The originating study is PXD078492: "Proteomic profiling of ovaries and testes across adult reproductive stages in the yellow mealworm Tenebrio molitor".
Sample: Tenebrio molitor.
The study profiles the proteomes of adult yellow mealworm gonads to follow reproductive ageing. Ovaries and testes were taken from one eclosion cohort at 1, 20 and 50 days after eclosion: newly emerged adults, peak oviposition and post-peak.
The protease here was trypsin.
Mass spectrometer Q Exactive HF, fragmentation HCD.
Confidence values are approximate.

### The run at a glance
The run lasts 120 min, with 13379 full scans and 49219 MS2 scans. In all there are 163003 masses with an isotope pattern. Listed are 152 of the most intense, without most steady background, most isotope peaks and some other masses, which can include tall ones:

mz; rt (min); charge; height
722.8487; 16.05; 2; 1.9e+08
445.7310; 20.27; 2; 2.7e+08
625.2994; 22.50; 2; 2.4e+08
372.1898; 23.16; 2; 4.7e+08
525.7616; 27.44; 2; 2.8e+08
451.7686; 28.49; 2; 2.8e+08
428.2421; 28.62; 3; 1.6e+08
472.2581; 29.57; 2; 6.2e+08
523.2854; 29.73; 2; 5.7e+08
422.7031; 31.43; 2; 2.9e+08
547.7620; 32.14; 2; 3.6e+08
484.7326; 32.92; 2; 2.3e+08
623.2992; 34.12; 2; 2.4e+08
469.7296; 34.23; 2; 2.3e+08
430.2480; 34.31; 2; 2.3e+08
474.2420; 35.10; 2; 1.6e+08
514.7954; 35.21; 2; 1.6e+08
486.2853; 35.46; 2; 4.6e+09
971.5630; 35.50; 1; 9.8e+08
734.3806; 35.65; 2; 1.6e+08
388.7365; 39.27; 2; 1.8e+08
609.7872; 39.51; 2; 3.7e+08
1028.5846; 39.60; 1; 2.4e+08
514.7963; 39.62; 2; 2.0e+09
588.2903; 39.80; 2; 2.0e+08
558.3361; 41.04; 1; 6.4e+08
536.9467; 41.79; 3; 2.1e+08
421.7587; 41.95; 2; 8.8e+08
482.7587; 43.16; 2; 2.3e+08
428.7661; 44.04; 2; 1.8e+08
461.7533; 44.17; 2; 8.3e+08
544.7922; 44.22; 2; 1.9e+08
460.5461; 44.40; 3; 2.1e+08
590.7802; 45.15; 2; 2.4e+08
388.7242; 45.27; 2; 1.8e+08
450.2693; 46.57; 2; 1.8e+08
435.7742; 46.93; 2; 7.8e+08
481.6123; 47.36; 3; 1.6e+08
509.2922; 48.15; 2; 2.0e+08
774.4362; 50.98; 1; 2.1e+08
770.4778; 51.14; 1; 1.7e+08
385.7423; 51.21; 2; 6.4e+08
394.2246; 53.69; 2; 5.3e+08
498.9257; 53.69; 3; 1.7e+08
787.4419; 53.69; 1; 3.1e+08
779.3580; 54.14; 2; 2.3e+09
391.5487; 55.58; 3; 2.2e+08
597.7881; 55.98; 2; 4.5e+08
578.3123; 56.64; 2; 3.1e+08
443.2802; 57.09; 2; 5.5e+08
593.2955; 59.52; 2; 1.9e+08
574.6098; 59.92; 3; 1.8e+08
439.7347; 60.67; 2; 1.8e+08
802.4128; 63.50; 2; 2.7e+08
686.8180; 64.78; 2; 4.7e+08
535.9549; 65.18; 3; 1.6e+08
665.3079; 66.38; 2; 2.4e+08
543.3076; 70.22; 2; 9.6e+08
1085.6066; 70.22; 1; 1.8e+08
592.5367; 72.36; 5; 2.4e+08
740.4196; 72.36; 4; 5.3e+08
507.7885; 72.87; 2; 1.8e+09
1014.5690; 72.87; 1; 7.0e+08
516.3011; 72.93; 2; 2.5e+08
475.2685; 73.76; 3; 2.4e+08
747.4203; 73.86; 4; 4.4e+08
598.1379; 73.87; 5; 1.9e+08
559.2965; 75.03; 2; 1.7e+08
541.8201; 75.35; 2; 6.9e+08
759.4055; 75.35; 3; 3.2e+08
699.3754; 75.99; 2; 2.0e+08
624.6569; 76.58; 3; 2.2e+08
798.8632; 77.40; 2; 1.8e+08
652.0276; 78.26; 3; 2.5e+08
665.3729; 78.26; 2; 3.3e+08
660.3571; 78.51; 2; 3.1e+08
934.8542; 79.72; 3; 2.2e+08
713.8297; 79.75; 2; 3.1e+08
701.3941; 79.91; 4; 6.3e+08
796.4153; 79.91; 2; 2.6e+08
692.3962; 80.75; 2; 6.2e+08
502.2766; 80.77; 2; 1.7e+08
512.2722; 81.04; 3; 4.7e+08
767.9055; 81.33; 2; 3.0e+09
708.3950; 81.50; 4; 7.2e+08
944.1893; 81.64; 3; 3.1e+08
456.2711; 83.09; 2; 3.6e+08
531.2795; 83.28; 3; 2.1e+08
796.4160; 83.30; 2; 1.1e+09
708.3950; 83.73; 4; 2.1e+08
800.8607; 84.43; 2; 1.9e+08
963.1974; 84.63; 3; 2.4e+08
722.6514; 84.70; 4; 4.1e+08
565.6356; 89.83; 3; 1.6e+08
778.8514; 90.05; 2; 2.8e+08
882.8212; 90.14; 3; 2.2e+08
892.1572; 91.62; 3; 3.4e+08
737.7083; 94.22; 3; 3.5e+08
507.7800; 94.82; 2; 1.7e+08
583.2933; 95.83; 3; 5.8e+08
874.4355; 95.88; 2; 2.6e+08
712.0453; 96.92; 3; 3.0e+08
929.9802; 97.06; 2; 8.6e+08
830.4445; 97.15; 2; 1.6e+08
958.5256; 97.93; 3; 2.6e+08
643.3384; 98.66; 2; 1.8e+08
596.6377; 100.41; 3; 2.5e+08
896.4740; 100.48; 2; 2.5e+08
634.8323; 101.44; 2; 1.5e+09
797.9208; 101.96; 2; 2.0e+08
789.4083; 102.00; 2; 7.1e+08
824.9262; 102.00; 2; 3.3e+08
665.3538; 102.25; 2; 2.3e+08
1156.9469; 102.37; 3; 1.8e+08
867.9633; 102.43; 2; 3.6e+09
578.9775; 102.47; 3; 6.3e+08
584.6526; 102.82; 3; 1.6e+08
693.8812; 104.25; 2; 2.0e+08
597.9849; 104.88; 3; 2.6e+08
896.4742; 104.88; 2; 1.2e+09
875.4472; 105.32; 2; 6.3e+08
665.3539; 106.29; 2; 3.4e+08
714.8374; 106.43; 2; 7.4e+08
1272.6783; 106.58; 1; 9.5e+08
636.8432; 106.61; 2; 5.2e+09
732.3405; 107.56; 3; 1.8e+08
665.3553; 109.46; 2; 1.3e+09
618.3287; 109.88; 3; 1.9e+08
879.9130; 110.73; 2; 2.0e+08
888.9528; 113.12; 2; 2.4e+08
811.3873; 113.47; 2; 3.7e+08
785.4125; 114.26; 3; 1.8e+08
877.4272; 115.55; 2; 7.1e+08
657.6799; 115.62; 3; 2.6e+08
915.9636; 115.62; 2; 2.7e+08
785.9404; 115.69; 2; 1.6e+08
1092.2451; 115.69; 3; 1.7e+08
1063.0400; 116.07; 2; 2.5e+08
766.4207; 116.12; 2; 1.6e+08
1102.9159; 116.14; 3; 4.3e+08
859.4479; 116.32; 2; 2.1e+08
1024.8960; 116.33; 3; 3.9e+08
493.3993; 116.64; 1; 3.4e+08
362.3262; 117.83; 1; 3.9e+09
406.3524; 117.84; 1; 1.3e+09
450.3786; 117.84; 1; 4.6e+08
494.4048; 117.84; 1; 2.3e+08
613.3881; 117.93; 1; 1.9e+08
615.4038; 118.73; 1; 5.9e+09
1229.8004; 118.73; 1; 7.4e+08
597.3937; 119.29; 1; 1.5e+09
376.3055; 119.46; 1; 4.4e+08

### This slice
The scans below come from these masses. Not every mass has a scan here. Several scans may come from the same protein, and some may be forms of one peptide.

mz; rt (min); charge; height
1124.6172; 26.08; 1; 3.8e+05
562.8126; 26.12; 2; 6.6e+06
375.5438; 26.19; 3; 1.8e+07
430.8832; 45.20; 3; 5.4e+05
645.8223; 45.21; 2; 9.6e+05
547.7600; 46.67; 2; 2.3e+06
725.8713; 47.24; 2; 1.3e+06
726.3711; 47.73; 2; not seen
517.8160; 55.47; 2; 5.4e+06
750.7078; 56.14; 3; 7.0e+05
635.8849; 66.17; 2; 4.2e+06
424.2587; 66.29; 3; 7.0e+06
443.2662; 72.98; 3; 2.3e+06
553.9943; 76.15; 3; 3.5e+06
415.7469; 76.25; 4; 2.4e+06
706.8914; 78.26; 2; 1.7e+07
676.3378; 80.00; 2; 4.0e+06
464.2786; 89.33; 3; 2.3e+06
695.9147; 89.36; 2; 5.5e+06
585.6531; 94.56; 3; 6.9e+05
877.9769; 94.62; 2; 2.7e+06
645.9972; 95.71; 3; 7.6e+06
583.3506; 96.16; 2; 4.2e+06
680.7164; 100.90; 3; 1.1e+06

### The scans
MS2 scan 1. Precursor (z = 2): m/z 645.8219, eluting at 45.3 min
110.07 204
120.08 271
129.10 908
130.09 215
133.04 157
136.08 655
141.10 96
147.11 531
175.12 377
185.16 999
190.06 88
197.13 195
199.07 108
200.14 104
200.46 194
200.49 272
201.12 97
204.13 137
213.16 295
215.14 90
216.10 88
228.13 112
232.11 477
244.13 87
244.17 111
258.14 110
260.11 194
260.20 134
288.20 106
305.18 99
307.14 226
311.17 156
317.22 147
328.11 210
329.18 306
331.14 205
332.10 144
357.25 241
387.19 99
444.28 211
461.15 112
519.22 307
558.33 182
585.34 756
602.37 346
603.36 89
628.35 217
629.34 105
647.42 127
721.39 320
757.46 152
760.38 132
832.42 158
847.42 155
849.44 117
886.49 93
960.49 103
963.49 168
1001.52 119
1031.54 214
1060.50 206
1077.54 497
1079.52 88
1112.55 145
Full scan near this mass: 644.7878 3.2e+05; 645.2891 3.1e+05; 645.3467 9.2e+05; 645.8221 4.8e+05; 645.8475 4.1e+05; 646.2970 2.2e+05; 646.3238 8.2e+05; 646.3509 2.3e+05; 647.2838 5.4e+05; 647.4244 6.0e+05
Putative IDs:
#1 C(cam)VALAEENVTGK (prob. 90%)
Peak labels: {"129.10": "y1-18", "130.09": "y1-17", "133.04": "a1", "147.11": "y1", "204.13": "y2", "232.11": "a2", "260.11": "b2", "305.18": "y3", "331.14": "b3", "847.42": "y8", "1031.54": "y10"}
Further peaks fit a co-eluting peptide: LVNNQYNSPLK [z=2] - b2 213.16, y2 260.20, y3 357.25, y4 444.28, y5 558.33, y6 721.39, y7 849.44, y8 963.49, y9 1077.54

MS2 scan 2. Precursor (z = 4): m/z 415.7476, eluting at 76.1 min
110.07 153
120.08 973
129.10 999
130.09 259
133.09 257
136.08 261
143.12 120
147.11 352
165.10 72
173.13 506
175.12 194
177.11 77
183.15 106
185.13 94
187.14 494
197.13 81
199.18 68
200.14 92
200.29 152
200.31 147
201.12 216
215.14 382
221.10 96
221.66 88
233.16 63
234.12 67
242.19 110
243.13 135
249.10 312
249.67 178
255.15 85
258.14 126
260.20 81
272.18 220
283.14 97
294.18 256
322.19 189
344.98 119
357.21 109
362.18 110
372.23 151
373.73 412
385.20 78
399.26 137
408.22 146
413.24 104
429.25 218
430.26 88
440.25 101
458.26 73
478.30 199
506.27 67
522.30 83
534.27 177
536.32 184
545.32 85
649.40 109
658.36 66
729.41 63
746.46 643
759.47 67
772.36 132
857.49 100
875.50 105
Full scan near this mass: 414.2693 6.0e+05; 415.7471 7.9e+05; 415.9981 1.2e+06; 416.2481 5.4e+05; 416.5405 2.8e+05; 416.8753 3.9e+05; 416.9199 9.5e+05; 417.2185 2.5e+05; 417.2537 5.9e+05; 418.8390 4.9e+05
Putative IDs:
#1 IKDLTTLEPLKNFK (prob. 98%)
Peak labels: {"120.08": "immonium F", "129.10": "y1-18", "130.09": "y1-17", "147.11": "y1", "242.19": "b2", "294.18": "y2", "357.21": "b3", "373.73": "y6^2+", "408.22": "y3", "429.25": "y7-18^2+", "458.26": "int. KDLT", "536.32": "y4", "545.32": "y9^2+", "649.40": "y5", "746.46": "y6", "857.49": "y7-18", "875.50": "y7"}

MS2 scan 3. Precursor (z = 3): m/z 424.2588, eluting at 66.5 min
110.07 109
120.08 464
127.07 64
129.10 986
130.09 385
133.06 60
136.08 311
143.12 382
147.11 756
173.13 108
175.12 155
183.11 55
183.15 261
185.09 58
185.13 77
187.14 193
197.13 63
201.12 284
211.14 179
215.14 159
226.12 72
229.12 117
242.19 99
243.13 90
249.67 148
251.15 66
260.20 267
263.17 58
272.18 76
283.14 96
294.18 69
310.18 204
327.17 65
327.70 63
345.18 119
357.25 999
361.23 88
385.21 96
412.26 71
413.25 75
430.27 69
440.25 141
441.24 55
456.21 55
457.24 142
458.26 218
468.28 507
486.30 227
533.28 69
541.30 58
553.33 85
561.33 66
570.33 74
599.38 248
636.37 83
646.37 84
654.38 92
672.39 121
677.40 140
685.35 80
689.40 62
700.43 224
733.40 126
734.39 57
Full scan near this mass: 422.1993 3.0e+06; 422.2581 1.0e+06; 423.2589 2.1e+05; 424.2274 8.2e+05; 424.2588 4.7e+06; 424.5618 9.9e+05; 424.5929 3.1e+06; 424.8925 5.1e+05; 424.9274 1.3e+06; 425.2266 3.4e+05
Compared with scan 2, this peptide measures about 389.21 Da lighter. The peaks in common include that scan's b2 and y1. Moved by the same mass: scan 2's y5 to 260.20 (y2 here), y6 to 357.25 (y3 here), y7 to 486.30 (y4 here).
Putative IDs:
#1 IKDLTTLEPLK (prob. 90%)
#2 IKDTLTLEPLK (prob. 5%)
The peaks leave doubt about the order of one residue pair.
Peak labels for the leading candidate: {"129.10": "y1-18", "130.09": "y1-17", "147.11": "y1", "242.19": "b2", "260.20": "y2", "327.70": "b6-18^2+", "357.25": "y3", "458.26": "int. KDLT", "468.28": "y4-18", "486.30": "y4", "553.33": "b5-18", "570.33": "y10-18^2+", "599.38": "y5", "654.38": "b6-18", "672.39": "b6", "700.43": "y6"}

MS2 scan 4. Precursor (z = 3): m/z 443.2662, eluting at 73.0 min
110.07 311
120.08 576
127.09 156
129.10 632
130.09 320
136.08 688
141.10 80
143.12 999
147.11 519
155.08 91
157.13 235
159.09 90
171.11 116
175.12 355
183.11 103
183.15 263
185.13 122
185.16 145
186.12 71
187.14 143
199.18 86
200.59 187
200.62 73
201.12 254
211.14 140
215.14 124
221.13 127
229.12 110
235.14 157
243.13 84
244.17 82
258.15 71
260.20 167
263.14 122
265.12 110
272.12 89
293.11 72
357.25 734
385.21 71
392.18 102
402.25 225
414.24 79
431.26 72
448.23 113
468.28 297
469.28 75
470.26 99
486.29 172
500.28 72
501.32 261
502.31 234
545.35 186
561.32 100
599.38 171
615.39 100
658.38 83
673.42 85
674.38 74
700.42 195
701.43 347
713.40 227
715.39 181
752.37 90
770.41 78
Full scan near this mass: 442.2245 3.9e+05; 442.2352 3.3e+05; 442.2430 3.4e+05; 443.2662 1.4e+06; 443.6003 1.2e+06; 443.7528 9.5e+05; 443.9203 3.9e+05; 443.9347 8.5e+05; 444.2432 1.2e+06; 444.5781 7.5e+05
Against scan 3, this peptide measures about 57.02 Da heavier. Shared peaks include that scan's y1, y2, y3, y4, y5 and y6.
Putative IDs:
#1 (cam)-IKDLTTLEPLK (prob. 85%)
#2 another sequence or form (prob. 15%)
Peak labels: {"129.10": "y1-18", "130.09": "y1-17", "141.10": "b2-18^2+", "143.12": "a1", "147.11": "y1", "171.11": "b1", "260.20": "y2", "357.25": "y3", "414.24": "b3", "468.28": "y4-18", "486.29": "y4", "599.38": "y5", "700.42": "y6"}

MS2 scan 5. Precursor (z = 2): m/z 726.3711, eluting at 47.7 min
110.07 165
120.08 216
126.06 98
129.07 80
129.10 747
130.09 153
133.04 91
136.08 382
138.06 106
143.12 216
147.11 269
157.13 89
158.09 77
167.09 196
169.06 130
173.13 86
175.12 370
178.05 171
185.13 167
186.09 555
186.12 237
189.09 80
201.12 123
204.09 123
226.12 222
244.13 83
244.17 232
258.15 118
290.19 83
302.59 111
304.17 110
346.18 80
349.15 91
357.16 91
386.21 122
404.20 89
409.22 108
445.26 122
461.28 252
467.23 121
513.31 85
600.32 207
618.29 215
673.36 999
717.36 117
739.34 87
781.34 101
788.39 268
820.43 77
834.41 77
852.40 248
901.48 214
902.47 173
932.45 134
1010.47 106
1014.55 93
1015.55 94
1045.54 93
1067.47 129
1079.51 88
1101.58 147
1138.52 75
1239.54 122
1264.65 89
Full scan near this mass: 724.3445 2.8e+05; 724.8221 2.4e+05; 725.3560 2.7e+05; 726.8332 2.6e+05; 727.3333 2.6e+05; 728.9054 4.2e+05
Putative IDs:
#1 GQYSLIDPDGTKR via the M+2 peak (prob. 99%)
Peak labels: {"136.08": "immonium Y", "158.09": "a2", "169.06": "b2-17", "175.12": "y1", "186.09": "b2", "349.15": "b3", "461.28": "y4", "673.36": "y6", "788.39": "y7", "901.48": "y8", "1014.55": "y9", "1015.55": "y9 13C", "1101.58": "y10", "1264.65": "y11"}

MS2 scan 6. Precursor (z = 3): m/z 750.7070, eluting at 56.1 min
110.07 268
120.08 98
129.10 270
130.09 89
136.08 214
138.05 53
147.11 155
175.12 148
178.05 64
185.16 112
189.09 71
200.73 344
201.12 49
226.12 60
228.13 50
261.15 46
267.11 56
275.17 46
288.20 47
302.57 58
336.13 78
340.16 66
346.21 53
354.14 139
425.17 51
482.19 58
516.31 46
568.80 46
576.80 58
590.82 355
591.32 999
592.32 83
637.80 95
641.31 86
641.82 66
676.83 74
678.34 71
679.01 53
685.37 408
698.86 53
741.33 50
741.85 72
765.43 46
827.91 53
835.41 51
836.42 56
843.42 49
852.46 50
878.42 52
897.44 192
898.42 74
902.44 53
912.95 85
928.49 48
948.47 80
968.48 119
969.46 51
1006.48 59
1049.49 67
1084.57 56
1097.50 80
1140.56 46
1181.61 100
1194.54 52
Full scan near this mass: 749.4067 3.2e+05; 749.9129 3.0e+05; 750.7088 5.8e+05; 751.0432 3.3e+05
Putative IDs:
#1 SEHAGILHGLHEAPDPVANER via the M+1 peak (prob. 99%)
Peak labels: {"110.07": "immonium H", "175.12": "y1", "189.09": "a2", "336.13": "b3-18", "354.14": "b3", "425.17": "b4", "482.19": "b5", "576.80": "b11^2+", "641.31": "b12^2+", "676.83": "b13^2+", "685.37": "y6", "827.91": "y15^2+", "897.44": "y8", "902.44": "b9", "912.95": "y17^2+", "948.47": "y18^2+", "968.48": "y9", "1097.50": "y10"}

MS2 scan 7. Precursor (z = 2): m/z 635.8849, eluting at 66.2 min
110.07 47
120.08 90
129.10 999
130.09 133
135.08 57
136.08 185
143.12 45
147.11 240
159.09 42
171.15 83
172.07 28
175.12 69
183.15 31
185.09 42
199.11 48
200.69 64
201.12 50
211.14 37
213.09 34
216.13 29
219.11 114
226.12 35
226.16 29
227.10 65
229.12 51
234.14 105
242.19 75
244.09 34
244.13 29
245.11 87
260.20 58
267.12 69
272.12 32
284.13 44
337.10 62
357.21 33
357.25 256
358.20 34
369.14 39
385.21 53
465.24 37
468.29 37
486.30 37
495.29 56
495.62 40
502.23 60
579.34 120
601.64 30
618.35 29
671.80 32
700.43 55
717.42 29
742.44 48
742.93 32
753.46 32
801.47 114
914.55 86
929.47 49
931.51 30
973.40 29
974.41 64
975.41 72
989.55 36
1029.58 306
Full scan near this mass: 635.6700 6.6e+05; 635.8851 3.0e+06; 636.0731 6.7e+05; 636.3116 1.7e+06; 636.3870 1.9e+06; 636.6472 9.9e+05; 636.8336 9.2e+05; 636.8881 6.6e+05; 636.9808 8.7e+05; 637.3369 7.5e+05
Same neutral mass as scan 3, in a different charge state and at about the same time. Recurring here: scan 3's b2, y1, y2, y3, y4 and y6.
Putative IDs:
#1 IKDLTTLEPLK (prob. 99%)
Peak labels: {"129.10": "y1-18", "130.09": "y1-17", "147.11": "y1", "242.19": "b2", "260.20": "y2", "357.21": "b3", "357.25": "y3", "468.29": "y4-18", "486.30": "y4", "579.34": "y10^2+", "700.43": "y6", "801.47": "y7", "914.55": "y8", "1029.58": "y9"}

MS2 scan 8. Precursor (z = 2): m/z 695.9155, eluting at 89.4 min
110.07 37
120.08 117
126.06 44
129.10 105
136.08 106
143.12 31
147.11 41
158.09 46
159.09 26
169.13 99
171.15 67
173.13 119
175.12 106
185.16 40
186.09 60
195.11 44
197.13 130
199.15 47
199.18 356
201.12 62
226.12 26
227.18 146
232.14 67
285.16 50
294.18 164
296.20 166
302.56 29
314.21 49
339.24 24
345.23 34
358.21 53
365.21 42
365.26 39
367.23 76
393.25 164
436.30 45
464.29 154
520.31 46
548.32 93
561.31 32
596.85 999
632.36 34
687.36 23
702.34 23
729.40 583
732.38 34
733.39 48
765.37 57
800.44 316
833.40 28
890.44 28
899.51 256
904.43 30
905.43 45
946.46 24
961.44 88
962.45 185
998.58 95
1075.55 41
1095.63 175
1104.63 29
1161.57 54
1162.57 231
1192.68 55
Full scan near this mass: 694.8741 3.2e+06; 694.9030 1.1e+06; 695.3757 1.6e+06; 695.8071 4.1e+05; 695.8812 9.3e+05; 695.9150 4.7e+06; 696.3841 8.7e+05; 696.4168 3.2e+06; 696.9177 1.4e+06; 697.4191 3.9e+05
Putative IDs:
#1 VVPPVVAPAPAFAR (prob. 99%)
Peak labels: {"120.08": "immonium F", "158.09": "y1-17", "169.13": "int. VP-28", "171.15": "a2", "175.12": "y1", "195.11": "int. PP", "197.13": "int. VP", "199.15": "b2", "294.18": "int. VPP", "296.20": "b3", "365.21": "y7^2+", "365.26": "a4", "367.23": "int. PVVA", "393.25": "b4", "464.29": "int. PPVVA", "548.32": "y11^2+", "561.31": "y5", "596.85": "y12^2+", "729.40": "y7", "800.44": "y8", "899.51": "y9", "998.58": "y10", "1095.63": "y11", "1192.68": "y12"}
Further peaks fit a co-eluting peptide: LISLGGDNC(cam)IIGR [z=2] - b2 227.18, y2 232.14, b3 314.21, y3 345.23, y6 732.38, y8 904.43, y11 1161.57

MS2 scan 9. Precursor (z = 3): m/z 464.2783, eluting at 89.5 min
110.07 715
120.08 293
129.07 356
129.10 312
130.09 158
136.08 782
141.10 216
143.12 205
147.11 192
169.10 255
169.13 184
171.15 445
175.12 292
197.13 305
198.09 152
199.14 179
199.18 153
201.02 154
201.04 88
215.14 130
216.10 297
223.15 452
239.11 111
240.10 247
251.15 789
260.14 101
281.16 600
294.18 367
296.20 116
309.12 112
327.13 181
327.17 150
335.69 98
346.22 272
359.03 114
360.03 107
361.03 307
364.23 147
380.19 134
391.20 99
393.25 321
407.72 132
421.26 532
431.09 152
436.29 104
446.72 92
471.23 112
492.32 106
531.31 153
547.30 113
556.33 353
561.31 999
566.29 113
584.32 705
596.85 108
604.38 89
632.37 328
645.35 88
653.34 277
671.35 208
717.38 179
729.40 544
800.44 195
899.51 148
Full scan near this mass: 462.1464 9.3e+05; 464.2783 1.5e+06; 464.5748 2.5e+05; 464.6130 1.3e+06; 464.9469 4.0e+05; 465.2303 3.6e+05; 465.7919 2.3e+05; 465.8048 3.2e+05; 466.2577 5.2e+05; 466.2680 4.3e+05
Same neutral mass as scan 8, in a different charge state and at about the same time. The peaks in common include scan 8's b3, b4, y1, y5, y7, y8, y9 and y12^2+.
Putative IDs:
#1 VVPPVVAPAPAFAR (prob. 99%)
Peak labels: {"120.08": "immonium F", "171.15": "a2", "175.12": "y1", "199.14": "b2", "281.16": "y5^2+", "294.18": "int. VPP", "296.20": "b3", "393.25": "b4", "492.32": "b5", "561.31": "y5", "596.85": "y12^2+", "729.40": "y7", "800.44": "y8", "899.51": "y9"}

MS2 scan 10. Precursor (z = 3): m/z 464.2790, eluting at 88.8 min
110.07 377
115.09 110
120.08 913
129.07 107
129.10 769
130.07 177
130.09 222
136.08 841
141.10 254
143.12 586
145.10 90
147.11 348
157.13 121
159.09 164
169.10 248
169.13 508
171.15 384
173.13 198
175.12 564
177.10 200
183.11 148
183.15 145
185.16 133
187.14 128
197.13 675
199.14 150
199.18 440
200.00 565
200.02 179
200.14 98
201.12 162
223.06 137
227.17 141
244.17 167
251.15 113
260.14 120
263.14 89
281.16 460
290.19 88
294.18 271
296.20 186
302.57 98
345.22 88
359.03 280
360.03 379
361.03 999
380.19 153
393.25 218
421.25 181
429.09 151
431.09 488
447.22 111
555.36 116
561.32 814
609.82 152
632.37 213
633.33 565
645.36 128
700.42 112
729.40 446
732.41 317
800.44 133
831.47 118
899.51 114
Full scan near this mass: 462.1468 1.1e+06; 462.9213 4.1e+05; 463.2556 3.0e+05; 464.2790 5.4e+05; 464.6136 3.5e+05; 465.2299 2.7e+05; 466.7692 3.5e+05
Same neutral mass as scan 8, at another charge. The peaks in common include scan 8's b2, b3, b4, y1, y5, y7, y8 and y9.
Putative IDs:
#1 VVPPVVAPAPAFAR (prob. 99%)
Peak labels: {"120.08": "immonium F", "171.15": "a2", "175.12": "y1", "199.14": "b2", "281.16": "y5^2+", "294.18": "int. VPP", "296.20": "b3", "393.25": "b4", "561.32": "y5", "729.40": "y7", "800.44": "y8", "899.51": "y9"}

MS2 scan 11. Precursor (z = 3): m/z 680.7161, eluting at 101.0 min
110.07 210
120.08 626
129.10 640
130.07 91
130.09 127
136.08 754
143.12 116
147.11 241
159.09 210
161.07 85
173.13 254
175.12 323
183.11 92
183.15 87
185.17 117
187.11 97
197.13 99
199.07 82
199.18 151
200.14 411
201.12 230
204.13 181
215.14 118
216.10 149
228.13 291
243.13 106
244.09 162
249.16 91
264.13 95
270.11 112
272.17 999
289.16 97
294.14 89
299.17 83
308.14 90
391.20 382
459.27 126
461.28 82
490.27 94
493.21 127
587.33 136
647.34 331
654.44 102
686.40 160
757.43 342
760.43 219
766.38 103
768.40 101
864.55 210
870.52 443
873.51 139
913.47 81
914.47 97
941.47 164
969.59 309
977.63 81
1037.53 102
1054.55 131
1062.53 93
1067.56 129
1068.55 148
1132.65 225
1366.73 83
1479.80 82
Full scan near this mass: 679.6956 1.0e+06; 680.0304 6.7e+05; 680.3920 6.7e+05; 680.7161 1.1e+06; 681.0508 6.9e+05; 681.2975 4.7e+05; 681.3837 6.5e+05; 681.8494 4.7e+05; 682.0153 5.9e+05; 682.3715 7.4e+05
Putative IDs:
#1 IKDNQDINILLLGETGVGK (prob. 90%)
Peak labels: {"129.10": "y1-18", "130.09": "y1-17", "147.11": "y1", "187.11": "y2-17", "204.13": "y2", "461.28": "y5", "647.34": "y7", "760.43": "y8", "873.51": "y9", "941.47": "b8", "1037.53": "b9-17", "1054.55": "b9"}

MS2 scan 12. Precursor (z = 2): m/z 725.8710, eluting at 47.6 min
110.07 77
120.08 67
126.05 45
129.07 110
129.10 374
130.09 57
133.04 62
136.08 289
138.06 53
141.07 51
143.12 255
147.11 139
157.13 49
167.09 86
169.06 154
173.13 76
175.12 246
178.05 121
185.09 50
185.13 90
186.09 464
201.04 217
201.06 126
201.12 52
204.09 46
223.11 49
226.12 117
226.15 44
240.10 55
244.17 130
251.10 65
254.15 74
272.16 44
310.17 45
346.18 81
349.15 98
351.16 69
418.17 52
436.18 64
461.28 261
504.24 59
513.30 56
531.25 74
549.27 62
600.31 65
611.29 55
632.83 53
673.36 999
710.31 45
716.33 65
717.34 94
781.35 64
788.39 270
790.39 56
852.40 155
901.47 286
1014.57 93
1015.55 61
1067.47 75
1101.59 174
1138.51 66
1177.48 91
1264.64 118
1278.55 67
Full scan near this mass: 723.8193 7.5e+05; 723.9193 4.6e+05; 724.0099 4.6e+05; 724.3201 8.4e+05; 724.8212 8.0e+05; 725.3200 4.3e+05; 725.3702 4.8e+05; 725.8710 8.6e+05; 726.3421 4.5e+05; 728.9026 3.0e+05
Putative IDs:
#1 GQYSLIDPDGTKR via the M+1 peak (prob. 99%)
Peak labels: {"136.08": "immonium Y", "169.06": "b2-17", "173.13": "int. SL-28", "175.12": "y1", "186.09": "b2", "201.12": "int. SL", "223.11": "int. YS-28", "251.10": "int. YS", "349.15": "b3", "418.17": "b4-18", "436.18": "b4", "461.28": "y4", "531.25": "b5-18", "549.27": "b5", "632.83": "y11^2+", "673.36": "y6", "788.39": "y7", "901.47": "y8", "1014.57": "y9", "1101.59": "y10"}

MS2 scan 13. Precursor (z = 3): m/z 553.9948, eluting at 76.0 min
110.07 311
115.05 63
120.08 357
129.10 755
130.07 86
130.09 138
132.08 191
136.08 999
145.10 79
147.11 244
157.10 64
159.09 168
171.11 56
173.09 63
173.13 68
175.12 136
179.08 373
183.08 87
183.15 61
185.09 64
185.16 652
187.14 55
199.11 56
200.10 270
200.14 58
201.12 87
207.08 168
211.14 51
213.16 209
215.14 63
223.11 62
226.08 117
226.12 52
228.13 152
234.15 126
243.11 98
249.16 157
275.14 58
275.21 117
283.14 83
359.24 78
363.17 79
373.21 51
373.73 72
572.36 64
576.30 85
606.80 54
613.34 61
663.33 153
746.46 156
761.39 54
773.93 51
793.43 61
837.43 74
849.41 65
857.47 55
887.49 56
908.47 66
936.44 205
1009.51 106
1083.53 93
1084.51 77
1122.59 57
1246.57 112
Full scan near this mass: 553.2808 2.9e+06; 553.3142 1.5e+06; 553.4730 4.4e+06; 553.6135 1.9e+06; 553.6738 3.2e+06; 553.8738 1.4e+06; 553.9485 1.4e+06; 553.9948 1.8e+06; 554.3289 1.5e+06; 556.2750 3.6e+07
Same neutral mass as scan 2, at another charge and at about the same time. Recurring here: that scan's y1, y6 and y6^2+.
Putative IDs:
#1 IKDLTTLEPLKNFK (prob. 60%)
#2 another sequence or form (prob. 40%)
Peak labels: {"120.08": "immonium F", "129.10": "y1-18", "130.09": "y1-17", "147.11": "y1", "373.73": "y6^2+", "746.46": "y6", "857.47": "y7-18"}

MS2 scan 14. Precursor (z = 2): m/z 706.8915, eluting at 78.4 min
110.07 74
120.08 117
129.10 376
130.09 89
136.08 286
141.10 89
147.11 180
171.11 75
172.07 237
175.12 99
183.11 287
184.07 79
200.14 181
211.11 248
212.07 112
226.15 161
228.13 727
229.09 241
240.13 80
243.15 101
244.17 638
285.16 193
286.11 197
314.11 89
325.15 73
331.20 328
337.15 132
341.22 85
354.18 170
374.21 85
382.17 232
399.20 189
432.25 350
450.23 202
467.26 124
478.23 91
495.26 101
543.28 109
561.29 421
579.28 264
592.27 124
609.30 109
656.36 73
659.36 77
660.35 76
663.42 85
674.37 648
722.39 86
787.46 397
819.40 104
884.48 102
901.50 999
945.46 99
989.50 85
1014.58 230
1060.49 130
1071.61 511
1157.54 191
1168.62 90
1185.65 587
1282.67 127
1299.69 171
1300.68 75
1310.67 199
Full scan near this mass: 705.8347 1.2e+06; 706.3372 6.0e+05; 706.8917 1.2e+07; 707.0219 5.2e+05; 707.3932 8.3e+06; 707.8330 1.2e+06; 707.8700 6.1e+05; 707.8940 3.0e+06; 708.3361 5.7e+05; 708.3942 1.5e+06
Putative IDs:
#1 INNGLNLLETSPK (prob. 99%)
Peak labels: {"129.10": "y1-18", "130.09": "y1-17", "147.11": "y1", "171.11": "int. GL", "172.07": "int. NG", "200.14": "a2", "211.11": "b2-17", "226.15": "y2-18", "228.13": "b2", "229.09": "int. NN", "244.17": "y2", "285.16": "int. NGL", "286.11": "int. NNG", "325.15": "b3-17", "331.20": "y3", "341.22": "int. LNL", "382.17": "b4-17", "399.20": "b4", "432.25": "y4", "495.26": "b5-17", "543.28": "y5-18", "561.29": "y5", "609.30": "b6-17", "656.36": "y6-18", "674.37": "y6", "722.39": "b7-17", "787.46": "y7", "884.48": "y8-17", "901.50": "y8", "1014.58": "y9", "1071.61": "y10", "1168.62": "y11-17", "1185.65": "y11", "1282.67": "y12-17", "1299.69": "y12"}

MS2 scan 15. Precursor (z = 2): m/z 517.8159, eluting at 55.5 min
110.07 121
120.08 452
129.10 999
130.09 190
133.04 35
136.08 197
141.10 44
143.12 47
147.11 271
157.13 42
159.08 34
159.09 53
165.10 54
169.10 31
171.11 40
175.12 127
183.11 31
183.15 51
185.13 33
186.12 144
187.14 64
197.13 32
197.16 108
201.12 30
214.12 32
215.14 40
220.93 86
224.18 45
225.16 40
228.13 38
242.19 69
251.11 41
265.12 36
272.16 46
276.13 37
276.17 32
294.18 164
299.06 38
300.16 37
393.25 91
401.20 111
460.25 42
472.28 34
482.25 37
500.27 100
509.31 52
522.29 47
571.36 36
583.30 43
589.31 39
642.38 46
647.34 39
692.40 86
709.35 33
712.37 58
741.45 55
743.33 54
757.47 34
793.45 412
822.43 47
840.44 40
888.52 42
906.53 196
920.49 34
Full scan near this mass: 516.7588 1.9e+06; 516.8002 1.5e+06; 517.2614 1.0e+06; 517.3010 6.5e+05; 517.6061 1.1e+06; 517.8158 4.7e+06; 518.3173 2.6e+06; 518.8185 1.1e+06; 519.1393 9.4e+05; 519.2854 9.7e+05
Putative IDs:
#1 KLTGLEVFK (prob. 99%)
Peak labels: {"120.08": "immonium F", "129.10": "y1-18", "130.09": "y1-17", "147.11": "y1", "224.18": "b2-18", "225.16": "b2-17", "242.19": "b2", "272.16": "int. LTG", "294.18": "y2", "300.16": "int. GLE", "393.25": "y3", "401.20": "int. TGLE", "522.29": "y4", "642.38": "b6", "741.45": "b7", "793.45": "y7", "888.52": "b8", "906.53": "y8"}

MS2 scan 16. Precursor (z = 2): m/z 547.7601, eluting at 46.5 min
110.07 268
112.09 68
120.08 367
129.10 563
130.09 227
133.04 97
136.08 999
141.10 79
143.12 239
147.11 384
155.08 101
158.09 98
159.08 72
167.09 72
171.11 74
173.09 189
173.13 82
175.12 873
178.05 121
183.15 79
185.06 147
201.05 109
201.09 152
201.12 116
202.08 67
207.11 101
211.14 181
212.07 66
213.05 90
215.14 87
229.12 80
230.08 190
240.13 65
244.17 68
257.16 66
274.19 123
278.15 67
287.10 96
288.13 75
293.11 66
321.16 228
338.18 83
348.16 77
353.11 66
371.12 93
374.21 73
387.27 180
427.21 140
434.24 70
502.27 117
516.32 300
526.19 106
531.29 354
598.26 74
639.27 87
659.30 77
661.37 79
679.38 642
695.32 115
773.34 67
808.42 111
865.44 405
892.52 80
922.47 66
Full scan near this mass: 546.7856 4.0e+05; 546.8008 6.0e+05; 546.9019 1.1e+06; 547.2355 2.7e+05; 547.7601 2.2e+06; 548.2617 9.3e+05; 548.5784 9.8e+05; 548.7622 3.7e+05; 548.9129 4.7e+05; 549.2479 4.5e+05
Putative IDs:
#1 DNGEYEIVR (prob. 99%)
Peak labels: {"112.09": "immonium R-17", "136.08": "immonium Y", "158.09": "y1-17", "175.12": "y1", "202.08": "a2", "212.07": "b2-18", "213.05": "b2-17", "230.08": "b2", "257.16": "y2-17", "274.19": "y2", "287.10": "b3", "293.11": "int. EY", "387.27": "y3", "516.32": "y4", "661.37": "y5-18", "679.38": "y5", "808.42": "y6", "865.44": "y7"}

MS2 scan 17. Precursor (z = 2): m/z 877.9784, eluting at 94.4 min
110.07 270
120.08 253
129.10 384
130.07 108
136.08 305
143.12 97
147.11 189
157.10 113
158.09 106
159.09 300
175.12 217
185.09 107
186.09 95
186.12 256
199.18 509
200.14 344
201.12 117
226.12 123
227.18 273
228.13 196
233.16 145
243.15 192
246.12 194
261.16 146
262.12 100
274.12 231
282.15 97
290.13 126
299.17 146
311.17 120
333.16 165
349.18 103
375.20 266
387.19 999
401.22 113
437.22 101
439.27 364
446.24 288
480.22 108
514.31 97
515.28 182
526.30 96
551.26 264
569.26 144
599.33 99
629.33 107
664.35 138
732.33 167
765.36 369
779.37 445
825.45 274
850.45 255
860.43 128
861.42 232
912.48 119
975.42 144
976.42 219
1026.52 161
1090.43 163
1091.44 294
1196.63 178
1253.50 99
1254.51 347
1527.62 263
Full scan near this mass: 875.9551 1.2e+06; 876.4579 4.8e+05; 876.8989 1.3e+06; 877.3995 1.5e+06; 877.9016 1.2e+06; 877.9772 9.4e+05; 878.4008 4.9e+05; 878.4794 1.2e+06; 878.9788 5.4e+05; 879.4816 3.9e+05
Putative IDs:
#1 LFNALGINSPVNKPPSS (prob. 99%)
Peak labels: {"120.08": "immonium F", "233.16": "a2", "261.16": "b2", "282.15": "int. PPS", "290.13": "y3", "299.17": "int. NAL", "311.17": "int. PVN", "333.16": "int. FNA", "375.20": "b3", "387.19": "y4", "439.27": "int. PVNK", "446.24": "b4", "515.28": "y5", "599.33": "b6-17", "629.33": "y6", "825.45": "y8", "912.48": "y9", "1026.52": "y10", "1196.63": "y12"}
Further peaks fit a co-eluting peptide: LISWYDNEYGYSSR [z=2] - y1 175.12, b2 227.18, y3 349.18, y6 732.33, y8 975.42, y10 1253.50

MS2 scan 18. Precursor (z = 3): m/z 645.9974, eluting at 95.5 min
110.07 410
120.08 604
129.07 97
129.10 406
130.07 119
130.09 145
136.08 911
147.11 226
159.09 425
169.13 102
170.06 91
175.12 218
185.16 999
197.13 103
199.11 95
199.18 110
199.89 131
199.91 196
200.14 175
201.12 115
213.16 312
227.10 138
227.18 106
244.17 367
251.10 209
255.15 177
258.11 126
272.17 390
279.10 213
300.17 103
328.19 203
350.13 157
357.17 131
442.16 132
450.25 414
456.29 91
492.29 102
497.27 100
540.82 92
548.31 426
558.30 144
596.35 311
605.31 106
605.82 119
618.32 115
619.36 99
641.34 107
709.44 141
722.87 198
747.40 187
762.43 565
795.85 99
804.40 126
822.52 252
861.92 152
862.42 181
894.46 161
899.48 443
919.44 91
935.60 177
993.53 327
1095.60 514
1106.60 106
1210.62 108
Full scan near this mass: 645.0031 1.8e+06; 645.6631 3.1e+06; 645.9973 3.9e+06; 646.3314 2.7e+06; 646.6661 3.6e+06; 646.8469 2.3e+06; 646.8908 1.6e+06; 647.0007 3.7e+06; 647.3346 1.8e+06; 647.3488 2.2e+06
Putative IDs:
#1 IVDYYADPVHGFNAVVR via the M+1 peak (prob. 99%)
Peak labels: {"110.07": "immonium H", "120.08": "immonium F", "136.08": "immonium Y", "169.13": "int. PV-28", "175.12": "y1", "185.16": "a2", "197.13": "int. PV", "213.16": "b2", "251.10": "int. DY-28", "279.10": "int. DY", "328.19": "b3", "350.13": "int. YAD", "442.16": "int. DYY", "450.25": "y8^2+", "548.31": "y10^2+", "605.82": "y11^2+", "641.34": "y12^2+", "722.87": "y13^2+", "762.43": "y7", "804.40": "y14^2+", "861.92": "y15^2+", "862.42": "y15^2+ 13C", "899.48": "y8", "1095.60": "y10", "1210.62": "y11"}

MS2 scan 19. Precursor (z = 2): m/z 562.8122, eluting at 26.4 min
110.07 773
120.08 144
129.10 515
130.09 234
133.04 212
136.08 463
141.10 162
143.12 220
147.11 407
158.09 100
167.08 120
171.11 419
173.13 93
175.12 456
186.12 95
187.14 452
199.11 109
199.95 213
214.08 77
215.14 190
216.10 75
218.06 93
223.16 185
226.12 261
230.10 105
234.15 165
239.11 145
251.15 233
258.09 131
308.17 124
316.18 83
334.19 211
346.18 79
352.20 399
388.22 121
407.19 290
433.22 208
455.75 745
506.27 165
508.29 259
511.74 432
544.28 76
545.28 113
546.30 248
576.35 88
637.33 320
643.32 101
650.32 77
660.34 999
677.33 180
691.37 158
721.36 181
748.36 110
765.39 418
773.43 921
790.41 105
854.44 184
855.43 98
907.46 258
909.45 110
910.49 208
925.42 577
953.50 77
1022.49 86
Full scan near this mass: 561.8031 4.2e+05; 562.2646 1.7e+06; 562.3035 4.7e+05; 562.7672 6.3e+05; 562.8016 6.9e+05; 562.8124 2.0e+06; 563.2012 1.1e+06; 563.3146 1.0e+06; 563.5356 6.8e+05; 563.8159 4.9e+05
Putative IDs:
#1 LTHLNLSGNR (prob. 99%)
Peak labels: {"110.07": "immonium H", "158.09": "y1-17", "175.12": "y1", "187.14": "a2", "215.14": "b2", "334.19": "b3-18", "346.18": "y3", "352.20": "b3", "433.22": "y4", "455.75": "y8^2+", "506.27": "y9^2+", "546.30": "y5", "643.32": "y6-17", "660.34": "y6", "773.43": "y7", "910.49": "y8"}

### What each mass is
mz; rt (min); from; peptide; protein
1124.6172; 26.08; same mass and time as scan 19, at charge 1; LTHLNLSGNR; Acidic leucine-rich nuclear phosphoprotein 32 family member A (A0A8J6HL59)
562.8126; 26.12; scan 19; LTHLNLSGNR; Acidic leucine-rich nuclear phosphoprotein 32 family member A (A0A8J6HL59)
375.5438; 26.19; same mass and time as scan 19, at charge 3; LTHLNLSGNR; Acidic leucine-rich nuclear phosphoprotein 32 family member A (A0A8J6HL59)
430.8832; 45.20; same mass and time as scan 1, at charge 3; C(cam)VALAEENVTGK; Argininosuccinate synthase (A0A8J6LLL3)
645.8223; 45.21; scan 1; C(cam)VALAEENVTGK; Argininosuccinate synthase (A0A8J6LLL3)
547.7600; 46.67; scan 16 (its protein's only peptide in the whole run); DNGEYEIVR; Glutamate/phenylalanine/leucine/valine/L-tryptophan dehydrogenase dimerisation domain-containing protein (A0A8J6H6I5) (rests on one peptide)
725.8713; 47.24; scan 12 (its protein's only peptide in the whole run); GQYSLIDPDGTKR via the M+1 peak; Uncharacterized protein (A0A8J6HQE5) (rests on one peptide)
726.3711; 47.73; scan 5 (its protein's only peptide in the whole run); GQYSLIDPDGTKR via the M+2 peak; Uncharacterized protein (A0A8J6HQE5) (rests on one peptide)
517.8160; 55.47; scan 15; KLTGLEVFK; No mechanoreceptor potential A (A0A8J6H5E0)
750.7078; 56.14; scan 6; SEHAGILHGLHEAPDPVANER via the M+1 peak; Kinesin light chain (A0A8J6HMR6)
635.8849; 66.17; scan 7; IKDLTTLEPLK; Acidic leucine-rich nuclear phosphoprotein 32 family member A (A0A8J6HL59)
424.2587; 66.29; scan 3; IKDLTTLEPLK; Acidic leucine-rich nuclear phosphoprotein 32 family member A (A0A8J6HL59)
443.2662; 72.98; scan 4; (cam)-IKDLTTLEPLK; Acidic leucine-rich nuclear phosphoprotein 32 family member A (A0A8J6HL59)
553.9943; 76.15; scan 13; IKDLTTLEPLKNFK (uncertain); Acidic leucine-rich nuclear phosphoprotein 32 family member A (A0A8J6HL59), if the peptide is right
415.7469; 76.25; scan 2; IKDLTTLEPLKNFK; Acidic leucine-rich nuclear phosphoprotein 32 family member A (A0A8J6HL59)
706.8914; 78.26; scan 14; INNGLNLLETSPK; Acidic leucine-rich nuclear phosphoprotein 32 family member A (A0A8J6HL59)
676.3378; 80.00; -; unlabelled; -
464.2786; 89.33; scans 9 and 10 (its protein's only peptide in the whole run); VVPPVVAPAPAFAR; Uncharacterized protein (A0A8J6HQE5) (rests on one peptide)
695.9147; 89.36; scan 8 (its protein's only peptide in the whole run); VVPPVVAPAPAFAR; Uncharacterized protein (A0A8J6HQE5) (rests on one peptide)
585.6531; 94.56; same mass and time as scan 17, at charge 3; LFNALGINSPVNKPPSS; Kinesin light chain (A0A8J6HMR6)
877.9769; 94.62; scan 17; LFNALGINSPVNKPPSS; Kinesin light chain (A0A8J6HMR6)
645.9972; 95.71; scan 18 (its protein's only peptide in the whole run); IVDYYADPVHGFNAVVR via the M+1 peak; Uncharacterized protein (A0A8J6HQE5) (rests on one peptide)
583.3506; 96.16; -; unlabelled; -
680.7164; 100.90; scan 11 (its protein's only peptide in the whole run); IKDNQDINILLLGETGVGK; DUF8206 domain-containing protein (A0A8J6LD65) (rests on one peptide)

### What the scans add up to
- Scans 2, 3, 4, 7, 14 and 19: 4 peptides of Acidic leucine-rich nuclear phosphoprotein 32 family member A (GEV33_006464, A0A8J6HL59). These scans cover residues 72-108 of its 245 residues. Scan 13 may belong here too.
- Scans 5, 8, 9, 10, 12 and 18: 3 peptides of Uncharacterized protein (GEV33_003072, A0A8J6HQE5). These scans cover residues 65-94 and 101-114 of its 273 residues.
- Scans 6 and 17: 2 peptides of Kinesin light chain (GEV33_004702, A0A8J6HMR6). These scans cover residues 25-45 and 687-703 of its 703 residues.